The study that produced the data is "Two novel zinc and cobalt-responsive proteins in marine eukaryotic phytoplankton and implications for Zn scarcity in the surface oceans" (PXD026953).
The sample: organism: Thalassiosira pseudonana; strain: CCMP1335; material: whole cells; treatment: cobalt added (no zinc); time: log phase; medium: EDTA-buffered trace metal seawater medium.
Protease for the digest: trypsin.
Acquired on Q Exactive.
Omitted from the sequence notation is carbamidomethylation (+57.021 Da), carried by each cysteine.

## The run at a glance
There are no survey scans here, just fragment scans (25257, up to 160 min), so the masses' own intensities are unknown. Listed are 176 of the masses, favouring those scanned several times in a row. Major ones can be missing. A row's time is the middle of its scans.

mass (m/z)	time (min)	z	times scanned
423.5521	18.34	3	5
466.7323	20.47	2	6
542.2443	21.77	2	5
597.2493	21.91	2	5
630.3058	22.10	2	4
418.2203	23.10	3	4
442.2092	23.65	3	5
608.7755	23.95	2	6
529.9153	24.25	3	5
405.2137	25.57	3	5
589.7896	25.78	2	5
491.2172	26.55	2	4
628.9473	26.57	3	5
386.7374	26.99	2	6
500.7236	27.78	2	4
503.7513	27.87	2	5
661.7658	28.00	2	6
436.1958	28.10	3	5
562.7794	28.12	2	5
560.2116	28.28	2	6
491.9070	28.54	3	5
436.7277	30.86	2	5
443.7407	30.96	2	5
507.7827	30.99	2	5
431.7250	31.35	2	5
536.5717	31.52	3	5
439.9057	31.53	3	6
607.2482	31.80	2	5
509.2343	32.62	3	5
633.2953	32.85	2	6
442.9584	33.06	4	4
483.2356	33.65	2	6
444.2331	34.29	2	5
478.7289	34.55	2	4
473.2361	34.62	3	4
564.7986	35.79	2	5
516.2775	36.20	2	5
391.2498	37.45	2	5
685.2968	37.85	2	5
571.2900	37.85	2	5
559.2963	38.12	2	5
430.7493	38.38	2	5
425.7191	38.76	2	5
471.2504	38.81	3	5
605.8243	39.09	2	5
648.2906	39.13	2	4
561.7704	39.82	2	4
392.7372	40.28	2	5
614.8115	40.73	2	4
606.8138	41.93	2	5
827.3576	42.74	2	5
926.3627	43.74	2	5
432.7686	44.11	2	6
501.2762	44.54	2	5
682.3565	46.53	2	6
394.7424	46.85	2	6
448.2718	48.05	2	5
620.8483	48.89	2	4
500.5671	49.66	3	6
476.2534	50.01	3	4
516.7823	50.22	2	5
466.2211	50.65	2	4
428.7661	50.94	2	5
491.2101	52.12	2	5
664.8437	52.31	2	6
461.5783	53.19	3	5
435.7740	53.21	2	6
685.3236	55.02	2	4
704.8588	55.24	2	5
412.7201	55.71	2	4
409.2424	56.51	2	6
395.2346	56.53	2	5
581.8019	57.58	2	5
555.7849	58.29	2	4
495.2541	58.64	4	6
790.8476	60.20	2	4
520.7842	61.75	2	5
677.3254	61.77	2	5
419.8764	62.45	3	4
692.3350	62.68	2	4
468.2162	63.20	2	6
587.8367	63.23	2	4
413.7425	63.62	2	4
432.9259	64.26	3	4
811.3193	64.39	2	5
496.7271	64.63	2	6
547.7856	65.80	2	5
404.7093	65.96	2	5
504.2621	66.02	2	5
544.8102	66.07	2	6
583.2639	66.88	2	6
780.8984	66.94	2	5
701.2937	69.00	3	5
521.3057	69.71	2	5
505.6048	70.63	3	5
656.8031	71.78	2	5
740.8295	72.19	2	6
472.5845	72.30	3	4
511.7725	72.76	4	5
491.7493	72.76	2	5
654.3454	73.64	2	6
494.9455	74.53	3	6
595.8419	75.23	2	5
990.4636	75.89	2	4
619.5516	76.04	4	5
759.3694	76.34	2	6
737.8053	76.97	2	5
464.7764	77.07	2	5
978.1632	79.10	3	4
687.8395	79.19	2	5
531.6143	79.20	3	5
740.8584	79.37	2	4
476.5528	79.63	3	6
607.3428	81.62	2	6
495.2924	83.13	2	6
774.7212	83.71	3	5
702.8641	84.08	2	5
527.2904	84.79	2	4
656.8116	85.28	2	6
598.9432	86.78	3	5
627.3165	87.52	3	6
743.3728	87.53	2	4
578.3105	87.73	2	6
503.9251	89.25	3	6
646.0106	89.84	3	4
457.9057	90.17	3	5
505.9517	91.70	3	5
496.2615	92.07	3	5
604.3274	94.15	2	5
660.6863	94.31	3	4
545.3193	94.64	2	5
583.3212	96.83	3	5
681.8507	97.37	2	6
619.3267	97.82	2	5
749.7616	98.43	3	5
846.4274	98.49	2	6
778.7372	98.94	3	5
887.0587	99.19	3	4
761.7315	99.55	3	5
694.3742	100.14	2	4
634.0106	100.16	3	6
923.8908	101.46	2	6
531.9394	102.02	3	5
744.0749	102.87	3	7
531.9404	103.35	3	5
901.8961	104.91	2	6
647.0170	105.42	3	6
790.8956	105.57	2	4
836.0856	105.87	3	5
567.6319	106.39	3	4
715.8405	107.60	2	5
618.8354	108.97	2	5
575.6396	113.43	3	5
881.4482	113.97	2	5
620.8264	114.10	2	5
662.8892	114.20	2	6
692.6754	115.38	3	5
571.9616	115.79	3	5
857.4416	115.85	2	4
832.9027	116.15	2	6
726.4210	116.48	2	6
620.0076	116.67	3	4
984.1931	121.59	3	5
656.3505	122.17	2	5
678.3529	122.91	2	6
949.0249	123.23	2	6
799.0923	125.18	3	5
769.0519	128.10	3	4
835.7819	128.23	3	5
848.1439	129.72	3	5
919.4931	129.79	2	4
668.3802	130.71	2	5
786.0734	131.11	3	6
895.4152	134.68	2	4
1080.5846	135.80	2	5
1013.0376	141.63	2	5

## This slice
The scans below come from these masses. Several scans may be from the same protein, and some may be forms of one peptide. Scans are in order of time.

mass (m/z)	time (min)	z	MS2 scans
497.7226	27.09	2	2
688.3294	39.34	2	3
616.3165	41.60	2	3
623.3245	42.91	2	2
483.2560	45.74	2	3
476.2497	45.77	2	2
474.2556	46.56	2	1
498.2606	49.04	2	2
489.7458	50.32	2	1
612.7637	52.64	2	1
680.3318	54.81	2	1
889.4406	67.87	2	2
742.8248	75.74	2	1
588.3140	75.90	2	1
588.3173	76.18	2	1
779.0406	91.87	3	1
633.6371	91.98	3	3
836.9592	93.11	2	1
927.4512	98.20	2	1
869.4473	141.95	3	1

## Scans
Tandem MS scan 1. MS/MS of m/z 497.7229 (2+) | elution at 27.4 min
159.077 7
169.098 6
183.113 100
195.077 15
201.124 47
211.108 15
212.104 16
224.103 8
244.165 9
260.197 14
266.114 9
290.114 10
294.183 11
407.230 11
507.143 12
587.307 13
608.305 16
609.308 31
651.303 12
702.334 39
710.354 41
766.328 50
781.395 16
Peak assignments: 260.197 is y2; 407.230 is y3; 651.303 is y5; 766.328 is y6; 587.307 is y5-CH4SO; 702.334 is y6-CH4SO; 211.108 is b2-H2O; 201.124 is a2; 507.143 is DDEM[Oxidation] internal
What it could be: {"EVDDEM[Oxidation]LK": "secure"}
From: Tubulin beta chain (TUB3, B8BRR6, Thalassiosira pseudonana)

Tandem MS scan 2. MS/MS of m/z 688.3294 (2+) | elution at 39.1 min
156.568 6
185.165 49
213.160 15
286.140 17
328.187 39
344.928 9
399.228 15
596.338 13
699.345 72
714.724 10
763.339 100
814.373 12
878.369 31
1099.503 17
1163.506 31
Peak assignments: 763.339 is y6; 878.369 is y7; 1163.506 is y10; 213.160 is b2; 328.187 is b3; 399.228 is b4; 699.345 is y6-CH4SO; 814.373 is y7-CH4SO; 1099.503 is y10-CH4SO; 185.165 is a2; 286.140 is VDA internal
What it could be: {"IVDAVDPQEM[Oxidation]SR": "probable"}
From: Serine aminopeptidase S33 domain-containing protein (THAPSDRAFT_8472, B8C9K8, Thalassiosira pseudonana)

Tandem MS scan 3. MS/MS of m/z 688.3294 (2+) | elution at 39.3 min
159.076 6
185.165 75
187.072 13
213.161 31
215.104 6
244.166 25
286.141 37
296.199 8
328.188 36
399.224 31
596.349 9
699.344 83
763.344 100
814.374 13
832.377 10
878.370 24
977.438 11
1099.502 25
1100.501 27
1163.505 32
Same precursor as scan 2 and at about the same time. Shared peaks include scan 2's b2, b3, b4, y6, y7 and y10.
Peak assignments: 763.344 is y6; 878.370 is y7; 977.438 is y8; 1163.505 is y10; 213.161 is b2; 328.188 is b3; 399.224 is b4; 699.344 is y6-CH4SO; 814.374 is y7-CH4SO; 1099.502 is y10-CH4SO; 185.165 is a2; 159.076 is DA-CO internal; 187.072 is DA internal; 215.104 is VD internal; 286.141 is VDA internal; 1100.501 is y10-CH4SO+i
What it could be: {"IVDAVDPQEM[Oxidation]SR": "probable"}
From: Serine aminopeptidase S33 domain-containing protein (THAPSDRAFT_8472, B8C9K8, Thalassiosira pseudonana)

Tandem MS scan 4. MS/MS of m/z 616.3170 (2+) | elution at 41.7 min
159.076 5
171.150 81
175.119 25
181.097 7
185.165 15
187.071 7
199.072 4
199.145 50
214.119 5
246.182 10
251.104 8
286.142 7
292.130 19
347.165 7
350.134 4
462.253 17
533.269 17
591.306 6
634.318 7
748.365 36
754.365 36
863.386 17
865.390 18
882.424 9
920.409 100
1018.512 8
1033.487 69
Peak assignments: 175.119 is y1; 347.165 is y3; 533.269 is y5; 634.318 is y6; 748.365 is y7; 863.386 is y8; 920.409 is y9; 1033.487 is y10; 199.145 is b2; 171.150 is a2; 286.142 is IGD internal
What it could be: {"VVIGDNTSVGDR": "secure"}
From: Gamma carbonic anhydrase (THAPSDRAFT_22596, B8C215, Thalassiosira pseudonana)

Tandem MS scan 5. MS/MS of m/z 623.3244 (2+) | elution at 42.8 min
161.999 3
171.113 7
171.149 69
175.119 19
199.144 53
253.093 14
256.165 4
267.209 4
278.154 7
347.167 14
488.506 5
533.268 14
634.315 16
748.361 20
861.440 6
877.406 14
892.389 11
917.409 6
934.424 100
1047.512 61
Peak assignments: nothing assigned
What it could be: no peptide assigned

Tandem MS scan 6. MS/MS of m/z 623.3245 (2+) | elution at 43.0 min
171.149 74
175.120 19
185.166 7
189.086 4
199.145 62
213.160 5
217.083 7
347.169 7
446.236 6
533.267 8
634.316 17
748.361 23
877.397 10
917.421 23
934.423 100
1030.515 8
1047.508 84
Peak assignments: nothing assigned
What it could be: unassigned

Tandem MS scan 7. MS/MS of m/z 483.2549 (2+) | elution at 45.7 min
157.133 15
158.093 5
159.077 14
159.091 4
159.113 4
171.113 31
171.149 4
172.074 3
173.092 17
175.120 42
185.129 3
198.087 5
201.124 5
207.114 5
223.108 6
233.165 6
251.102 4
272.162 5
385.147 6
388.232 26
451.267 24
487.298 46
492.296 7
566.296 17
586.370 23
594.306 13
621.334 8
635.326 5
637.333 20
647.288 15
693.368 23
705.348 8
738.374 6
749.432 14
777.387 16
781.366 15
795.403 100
Peak assignments: 175.120 is y1; 451.267 is y3; 566.296 is y4; 637.333 is y5; 738.374 is y6; 795.403 is y7; 171.113 is b2; 158.093 is y1-NH3; 777.387 is y7-H2O; 159.077 is GT internal; 173.092 is TA internal
What it could be: {"AVGTADLYR": "secure"}
From: Thioredoxin domain-containing protein (THAPSDRAFT_25846, B8CGA6, Thalassiosira pseudonana)

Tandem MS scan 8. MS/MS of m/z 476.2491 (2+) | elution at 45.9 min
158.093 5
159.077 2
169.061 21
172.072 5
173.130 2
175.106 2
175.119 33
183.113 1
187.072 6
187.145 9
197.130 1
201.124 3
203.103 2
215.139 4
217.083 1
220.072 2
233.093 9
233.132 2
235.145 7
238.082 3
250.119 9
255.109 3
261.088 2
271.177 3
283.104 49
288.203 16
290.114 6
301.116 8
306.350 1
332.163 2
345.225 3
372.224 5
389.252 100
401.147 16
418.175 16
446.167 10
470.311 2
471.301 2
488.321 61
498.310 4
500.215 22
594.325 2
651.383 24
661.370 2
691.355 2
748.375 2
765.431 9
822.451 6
Peak assignments: 175.119 is y1; 288.203 is y2; 389.252 is y3; 488.321 is y4; 651.383 is y5; 765.431 is y6; 822.451 is y7; 187.072 is b2; 301.116 is b3; 158.093 is y1-NH3; 271.177 is y2-NH3; 372.224 is y3-NH3; 470.311 is y4-H2O; 169.061 is b2-H2O; 283.104 is b3-H2O; 446.167 is b4-H2O; 159.077 is a2; 172.072 is GN internal; 173.130 is VT-CO internal; 183.113 is VT-H2O internal; 187.145 is TL-CO internal; 197.130 is TL-H2O internal; 201.124 is VT internal; 215.139 is TL internal
What it could be: {"EGNYVTLR": "secure"}
From: Large ribosomal subunit protein uL2c (rpl2, A0T0X5, Thalassiosira pseudonana)

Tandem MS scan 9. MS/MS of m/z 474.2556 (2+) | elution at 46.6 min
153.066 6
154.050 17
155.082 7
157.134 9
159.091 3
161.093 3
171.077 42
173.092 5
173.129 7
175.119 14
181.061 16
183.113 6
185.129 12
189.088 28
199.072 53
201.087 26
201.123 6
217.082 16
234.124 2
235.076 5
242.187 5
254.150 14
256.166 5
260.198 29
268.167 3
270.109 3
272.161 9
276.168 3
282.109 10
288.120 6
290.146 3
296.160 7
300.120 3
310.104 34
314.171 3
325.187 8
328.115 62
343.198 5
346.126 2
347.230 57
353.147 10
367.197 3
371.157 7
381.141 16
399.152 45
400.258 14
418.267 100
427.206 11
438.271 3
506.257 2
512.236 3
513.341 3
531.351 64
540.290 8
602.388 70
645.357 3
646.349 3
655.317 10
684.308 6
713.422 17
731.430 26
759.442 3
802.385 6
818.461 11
Peak assignments: 260.198 is y2; 347.230 is y3; 418.267 is y4; 531.351 is y5; 602.388 is y6; 731.430 is y7; 818.461 is y8; 217.082 is b2; 346.126 is b3; 242.187 is y2-H2O; 400.258 is y4-H2O; 201.123 is y4-NH3²⁺; 513.341 is y5-H2O; 713.422 is y7-H2O; 199.072 is b2-H2O; 328.115 is b3-H2O; 399.152 is b4-H2O; 512.236 is b5-H2O; 189.088 is a2; 157.134 is AL-CO internal; 173.092 is EA-CO internal; 185.129 is AL internal; 201.087 is EA internal; 254.150 is LAS-H2O internal; 256.166 is ALA internal; 270.109 is SEA-H2O internal; 272.161 is LAS internal; 288.120 is SEA internal; 296.160 is EAL-H2O internal; 314.171 is EAL internal; 343.198 is ALAS internal
What it could be: {"ESEALASLK": "secure"}
From: Mitochondrial import inner membrane translocase subunit TIM22 (THAPSDRAFT_20945, B8BRM2, Thalassiosira pseudonana)
Further peaks fit a co-eluting peptide: SM[Oxidation]AENAFDIHDR [z=3] - 175.119 is y1; 235.076 is b2; 290.146 is y2; 427.206 is y3; 540.290 is y4; 655.317 is y5; 802.385 is y6

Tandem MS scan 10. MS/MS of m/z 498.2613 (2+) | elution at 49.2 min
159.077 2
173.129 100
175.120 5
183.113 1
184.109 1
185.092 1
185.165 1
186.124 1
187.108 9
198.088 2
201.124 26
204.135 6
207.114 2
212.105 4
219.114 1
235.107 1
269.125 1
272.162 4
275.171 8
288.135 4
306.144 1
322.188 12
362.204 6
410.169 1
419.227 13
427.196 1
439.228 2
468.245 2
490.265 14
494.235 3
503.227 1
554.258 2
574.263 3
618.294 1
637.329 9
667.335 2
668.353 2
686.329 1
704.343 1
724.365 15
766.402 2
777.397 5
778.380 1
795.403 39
Peak assignments: 204.135 is y2; 275.171 is y3; 362.204 is y4; 419.227 is y5; 490.265 is y6; 637.329 is y7; 724.365 is y8; 795.403 is y9; 201.124 is b2; 272.162 is b3; 186.124 is y2-H2O; 187.108 is y2-NH3; 777.397 is y9-H2O; 778.380 is y9-NH3; 183.113 is b2-H2O; 173.129 is a2; 159.077 is AS internal; 207.114 is SF-CO internal; 219.114 is FA internal; 235.107 is SF internal; 288.135 is ASF-H2O internal; 306.144 is ASF internal
What it could be: {"SIASFAGSAGK": "secure"}
From: Serine aminopeptidase S33 domain-containing protein (THAPSDRAFT_8472, B8C9K8, Thalassiosira pseudonana)

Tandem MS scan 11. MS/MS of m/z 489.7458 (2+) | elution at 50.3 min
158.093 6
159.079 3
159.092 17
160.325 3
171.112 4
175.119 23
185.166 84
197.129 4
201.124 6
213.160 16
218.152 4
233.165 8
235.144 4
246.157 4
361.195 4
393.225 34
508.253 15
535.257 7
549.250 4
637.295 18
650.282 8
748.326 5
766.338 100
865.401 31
Peak assignments: 175.119 is y1; 246.157 is y2; 393.225 is y3; 508.253 is y4; 637.295 is y5; 766.338 is y6; 865.401 is y7; 213.160 is b2; 158.093 is y1-NH3; 748.326 is y6-H2O; 185.166 is a2
What it could be: {"LVEEDFAR": "secure"}
From: Uncharacterized protein (THAPSDRAFT_24760, B8CBZ6, Thalassiosira pseudonana)

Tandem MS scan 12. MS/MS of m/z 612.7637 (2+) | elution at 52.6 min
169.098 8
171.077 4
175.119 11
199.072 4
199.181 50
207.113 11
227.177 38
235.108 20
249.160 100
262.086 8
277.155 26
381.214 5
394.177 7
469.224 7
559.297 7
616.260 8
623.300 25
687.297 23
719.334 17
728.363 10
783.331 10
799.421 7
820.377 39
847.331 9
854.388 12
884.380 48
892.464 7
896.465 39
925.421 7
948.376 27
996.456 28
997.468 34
Peak assignments: 175.119 is y1; 469.224 is y3; 616.260 is y4; 687.297 is y5; 847.331 is y6; 948.376 is y7; 277.155 is b2; 623.300 is y5-CH4SO; 783.331 is y6-CH4SO; 884.380 is y7-CH4SO; 997.468 is y8-CH4SO; 249.160 is a2
What it could be: {"YLTCAM[Oxidation]M[Oxidation]FR": "secure"}
From: Tubulin beta chain (TUB3, B8BRR6, Thalassiosira pseudonana)

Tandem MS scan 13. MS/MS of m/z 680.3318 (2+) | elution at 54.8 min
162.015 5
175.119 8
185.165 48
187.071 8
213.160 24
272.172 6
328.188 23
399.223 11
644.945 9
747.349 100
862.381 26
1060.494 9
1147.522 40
Relative to scan 2, the neutral mass is about 16.00 Da lighter. Shared peaks include that scan's b2, b3 and b4. Moved by the same mass: scan 2's y6 to 747.349, y7 to 862.381, y10 to 1147.522.
Peak assignments: 175.119 is y1; 747.349 is y6; 862.381 is y7; 1147.522 is y10; 213.160 is b2; 328.188 is b3; 399.223 is b4; 185.165 is a2; 187.071 is DA internal
What it could be: {"IVDAVDPQEMSR": "secure"}
From: Serine aminopeptidase S33 domain-containing protein (THAPSDRAFT_8472, B8C9K8, Thalassiosira pseudonana)

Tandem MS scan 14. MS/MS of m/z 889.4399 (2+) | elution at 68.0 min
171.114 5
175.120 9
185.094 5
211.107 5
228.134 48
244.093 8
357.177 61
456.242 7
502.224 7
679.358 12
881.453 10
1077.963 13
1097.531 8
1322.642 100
Peak assignments: 175.120 is y1; 679.358 is y5; 881.453 is y7; 1097.531 is y9; 1322.642 is y11; 228.134 is b2; 357.177 is b3; 456.242 is b4; 211.107 is b2-NH3
What it could be: {"VQEVPQSETTPFYPR": "secure"}
From: GDP-mannose 4,6-dehydratase (GMD1, B8C1P6, Thalassiosira pseudonana)

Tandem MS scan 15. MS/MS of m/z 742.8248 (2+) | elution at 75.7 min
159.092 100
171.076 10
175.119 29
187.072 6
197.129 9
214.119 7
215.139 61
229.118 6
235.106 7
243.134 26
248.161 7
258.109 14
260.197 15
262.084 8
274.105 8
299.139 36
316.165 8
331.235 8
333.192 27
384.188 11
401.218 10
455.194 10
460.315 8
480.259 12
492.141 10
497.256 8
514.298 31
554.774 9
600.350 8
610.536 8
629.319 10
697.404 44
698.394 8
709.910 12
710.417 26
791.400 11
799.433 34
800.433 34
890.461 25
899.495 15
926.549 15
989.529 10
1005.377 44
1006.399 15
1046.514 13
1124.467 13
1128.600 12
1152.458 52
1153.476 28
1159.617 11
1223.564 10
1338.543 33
Peak assignments: 333.192 is y2; 480.259 is y3; 497.256 is y7²⁺; 554.774 is y8²⁺; 1223.564 is y9; 262.084 is b2; 492.141 is b4; 1005.377 is b8; 1152.458 is b9; 1338.543 is b10; 316.165 is y2-NH3; 1124.467 is a9; 159.092 is imm W
What it could be: {"CTDDLRDEFWK": "secure"}
From: Uncharacterized protein (THAPSDRAFT_24760, B8CBZ6, Thalassiosira pseudonana)

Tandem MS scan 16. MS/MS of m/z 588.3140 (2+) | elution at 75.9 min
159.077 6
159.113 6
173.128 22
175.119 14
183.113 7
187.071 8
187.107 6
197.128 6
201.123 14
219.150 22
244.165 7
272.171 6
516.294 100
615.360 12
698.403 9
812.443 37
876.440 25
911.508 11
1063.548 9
Peak assignments: 175.119 is y1; 272.171 is y2; 516.294 is y4; 615.360 is y5; 876.440 is y7; 201.123 is b2; 698.403 is y6-CH4SO; 812.443 is y7-CH4SO; 911.508 is y8-CH4SO; 183.113 is b2-H2O; 173.128 is a2; 159.113 is SV-CO internal; 187.107 is SV internal; 197.128 is VP internal
What it could be: {"LSVNM[Oxidation]VPFPR": "secure"}
From: Tubulin beta chain (TUB3, B8BRR6, Thalassiosira pseudonana)

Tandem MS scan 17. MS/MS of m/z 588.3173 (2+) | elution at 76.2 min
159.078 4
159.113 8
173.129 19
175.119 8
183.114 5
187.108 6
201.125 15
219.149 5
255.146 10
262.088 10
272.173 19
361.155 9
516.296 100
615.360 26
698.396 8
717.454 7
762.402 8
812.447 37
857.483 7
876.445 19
Same precursor as scan 16 and at about the same time. The peaks in common include scan 16's b2, y1, y2, y4, y5 and y7.
Peak assignments: 175.119 is y1; 272.173 is y2; 516.296 is y4; 615.360 is y5; 762.402 is y6; 876.445 is y7; 201.125 is b2; 255.146 is y2-NH3; 812.447 is y7-CH4SO; 183.114 is b2-H2O; 173.129 is a2; 159.113 is SV-CO internal; 187.108 is SV internal; 262.088 is NM[Oxidation] internal; 361.155 is VNM[Oxidation] internal
What it could be: {"LSVNM[Oxidation]VPFPR": "secure"}
From: Tubulin beta chain (TUB3, B8BRR6, Thalassiosira pseudonana)

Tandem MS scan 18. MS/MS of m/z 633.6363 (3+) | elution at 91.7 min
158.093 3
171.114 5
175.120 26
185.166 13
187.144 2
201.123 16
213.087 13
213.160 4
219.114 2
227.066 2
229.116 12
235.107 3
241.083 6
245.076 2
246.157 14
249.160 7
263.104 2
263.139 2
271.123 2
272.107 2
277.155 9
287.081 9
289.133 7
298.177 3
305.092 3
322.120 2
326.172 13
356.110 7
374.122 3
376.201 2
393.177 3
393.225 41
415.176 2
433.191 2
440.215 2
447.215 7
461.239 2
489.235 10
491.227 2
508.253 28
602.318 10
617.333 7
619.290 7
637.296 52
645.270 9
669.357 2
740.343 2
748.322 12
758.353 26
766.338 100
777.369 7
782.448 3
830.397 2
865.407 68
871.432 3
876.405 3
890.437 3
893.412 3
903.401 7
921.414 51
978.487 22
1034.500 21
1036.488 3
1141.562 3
Compared with scan 11, the neutral mass is about 920.41 Da heavier. The peaks in common include that scan's y1, y2, y3, y4, y5, y6 and y7.
Peak assignments: 175.120 is y1; 246.157 is y2; 393.225 is y3; 508.253 is y4; 637.296 is y5; 766.338 is y6; 865.407 is y7; 978.487 is y8; 1141.562 is y9; 305.092 is b3; 433.191 is b4; 645.270 is b6; 758.353 is b7; 921.414 is b8; 1034.500 is b9; 158.093 is y1-NH3; 376.201 is y3-NH3; 491.227 is y4-NH3; 619.290 is y5-H2O; 748.322 is y6-H2O; 287.081 is b3-H2O; 415.176 is b4-H2O; 740.343 is b7-H2O; 903.401 is b8-H2O; 185.166 is LV-CO internal; 213.087 is PD internal; 213.160 is LV internal; 219.114 is FA internal; 227.066 is ED-H2O internal; 235.107 is DF-CO internal; 245.076 is ED internal; 249.160 is LY-CO internal; 263.104 is DF internal; 277.155 is LY internal; 289.133 is CK internal; 326.172 is PDL internal; 356.110 is EED-H2O internal; 374.122 is EED internal; 489.235 is PDLY internal; 602.318 is PDLYL internal
What it could be: {"GSCKPDLYLVEEDFAR": "secure"}
From: Uncharacterized protein (THAPSDRAFT_24760, B8CBZ6, Thalassiosira pseudonana)

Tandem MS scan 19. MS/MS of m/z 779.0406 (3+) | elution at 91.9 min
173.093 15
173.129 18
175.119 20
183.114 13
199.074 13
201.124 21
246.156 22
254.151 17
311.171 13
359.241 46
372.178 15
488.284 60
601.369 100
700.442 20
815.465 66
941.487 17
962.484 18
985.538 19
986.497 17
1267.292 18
Peak assignments: 175.119 is y1; 246.156 is y2; 359.241 is y3; 488.284 is y4; 601.369 is y5; 700.442 is y6; 815.465 is y7; 201.124 is b2; 985.538 is y9-CH4SO; 183.114 is b2-H2O; 254.151 is b3-H2O; 173.129 is a2; 173.093 is TA internal; 372.178 is EEL internal
What it could be: {"VTAEELQNASENSM[Oxidation]DVLELAR": "probable"}
From: Gamma carbonic anhydrase (THAPSDRAFT_22596, B8C215, Thalassiosira pseudonana)

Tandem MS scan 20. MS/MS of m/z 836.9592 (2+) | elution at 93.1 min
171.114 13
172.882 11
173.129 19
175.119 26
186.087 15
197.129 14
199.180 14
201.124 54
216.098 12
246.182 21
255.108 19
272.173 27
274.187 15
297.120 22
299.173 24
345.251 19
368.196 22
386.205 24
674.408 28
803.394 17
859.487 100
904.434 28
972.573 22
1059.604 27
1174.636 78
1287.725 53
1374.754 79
Peak assignments: 246.182 is y2; 345.251 is y3; 674.408 is y6; 859.487 is y8; 972.573 is y9; 1059.604 is y10; 1174.636 is y11; 1287.725 is y12; 1374.754 is y13; 171.114 is b2; 299.173 is b3; 386.205 is b4; 368.196 is b4-H2O; 173.129 is SL-CO internal; 186.087 is GQ internal; 201.124 is SL internal; 216.098 is QS internal
What it could be: {"LGQSLDSLGQSLEVVK": "secure"}
From: Gamma carbonic anhydrase (THAPSDRAFT_22596, B8C215, Thalassiosira pseudonana)

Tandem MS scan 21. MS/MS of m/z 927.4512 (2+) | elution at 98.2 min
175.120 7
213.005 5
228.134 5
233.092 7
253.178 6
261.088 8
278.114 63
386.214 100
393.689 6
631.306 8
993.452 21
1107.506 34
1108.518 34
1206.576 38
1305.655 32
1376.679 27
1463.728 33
Peak assignments: 175.120 is y1; 386.214 is y3; 1107.506 is y9; 1206.576 is y10; 1305.655 is y11; 1376.679 is y12; 278.114 is b2; 261.088 is b2-NH3; 631.306 is b6-NH3; 228.134 is NI internal; 1108.518 is y9+i
What it could be: {"YNISAVVNSIEYDPNR": "secure"}
From: Large ribosomal subunit protein uL2c (rpl2, A0T0X5, Thalassiosira pseudonana)

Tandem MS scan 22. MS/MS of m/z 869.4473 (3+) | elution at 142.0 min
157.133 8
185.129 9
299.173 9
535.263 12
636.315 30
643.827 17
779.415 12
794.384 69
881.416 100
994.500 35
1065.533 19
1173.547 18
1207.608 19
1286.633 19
Peak assignments: 535.263 is y4; 636.315 is y5; 794.384 is y7; 881.416 is y8; 994.500 is y9; 1065.533 is y10; 1207.608 is y12; 185.129 is b2; 299.173 is b3; 1173.547 is b11; 1286.633 is b12; 157.133 is a2
What it could be: {"LANPSYGDLNQLIAAAISGTTCSLR": "probable"}
From: Tubulin beta chain (TUB3, B8BRR6, Thalassiosira pseudonana)

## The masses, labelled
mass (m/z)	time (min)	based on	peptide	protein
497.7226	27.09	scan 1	EVDDEM[Oxidation]LK	TUB3
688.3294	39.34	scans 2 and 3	IVDAVDPQEM[Oxidation]SR	Serine aminopeptidase S33 domain-containing protein (B8C9K8)
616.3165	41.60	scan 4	VVIGDNTSVGDR	Gamma carbonic anhydrase (B8C215)
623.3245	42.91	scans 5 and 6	unassigned	-
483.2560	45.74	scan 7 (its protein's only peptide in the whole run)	AVGTADLYR	Thioredoxin domain-containing protein (B8CGA6) (rests on one peptide)
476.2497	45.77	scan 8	EGNYVTLR	rpl2
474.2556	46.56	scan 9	ESEALASLK	Mitochondrial import inner membrane translocase subunit TIM22 (B8BRM2)
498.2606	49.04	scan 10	SIASFAGSAGK	Serine aminopeptidase S33 domain-containing protein (B8C9K8)
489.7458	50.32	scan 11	LVEEDFAR	Uncharacterized protein (B8CBZ6)
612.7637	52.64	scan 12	YLTCAM[Oxidation]M[Oxidation]FR	TUB3
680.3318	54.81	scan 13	IVDAVDPQEMSR	Serine aminopeptidase S33 domain-containing protein (B8C9K8)
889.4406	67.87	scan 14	VQEVPQSETTPFYPR	GMD1
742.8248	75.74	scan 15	CTDDLRDEFWK	Uncharacterized protein (B8CBZ6)
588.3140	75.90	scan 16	LSVNM[Oxidation]VPFPR	TUB3
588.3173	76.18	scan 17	LSVNM[Oxidation]VPFPR	TUB3
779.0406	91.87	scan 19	VTAEELQNASENSM[Oxidation]DVLELAR	Gamma carbonic anhydrase (B8C215)
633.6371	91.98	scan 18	GSCKPDLYLVEEDFAR	Uncharacterized protein (B8CBZ6)
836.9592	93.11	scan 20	LGQSLDSLGQSLEVVK	Gamma carbonic anhydrase (B8C215)
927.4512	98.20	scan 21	YNISAVVNSIEYDPNR	rpl2
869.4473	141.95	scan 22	LANPSYGDLNQLIAAAISGTTCSLR	TUB3

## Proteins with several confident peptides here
- Scans 1, 12, 16, 17 and 22: 4 peptides of Tubulin beta chain (TUB3, B8BRR6, Thalassiosira pseudonana). These scans cover residues 218-242, 254-263, 311-319 and 326-333 of its 449 residues.
- Scans 2, 3, 10 and 13: 2 peptides of Serine aminopeptidase S33 domain-containing protein (THAPSDRAFT_8472, B8C9K8, Thalassiosira pseudonana). These scans cover residues 219-230 and 329-339 of its 358 residues.
- Scans 4, 19 and 20: 3 peptides of Gamma carbonic anhydrase (THAPSDRAFT_22596, B8C215, Thalassiosira pseudonana). These scans cover residues 19-34, 93-104 and 190-210 of its 289 residues.
- Scans 8 and 21: 2 peptides of Large ribosomal subunit protein uL2c (rpl2, A0T0X5, Thalassiosira pseudonana). These scans cover residues 72-87 and 168-175 of its 275 residues.
- Scans 11, 15 and 18: 3 peptides of Uncharacterized protein (THAPSDRAFT_24760, B8CBZ6, Thalassiosira pseudonana). These scans cover residues 75-90 and 95-105 of its 208 residues.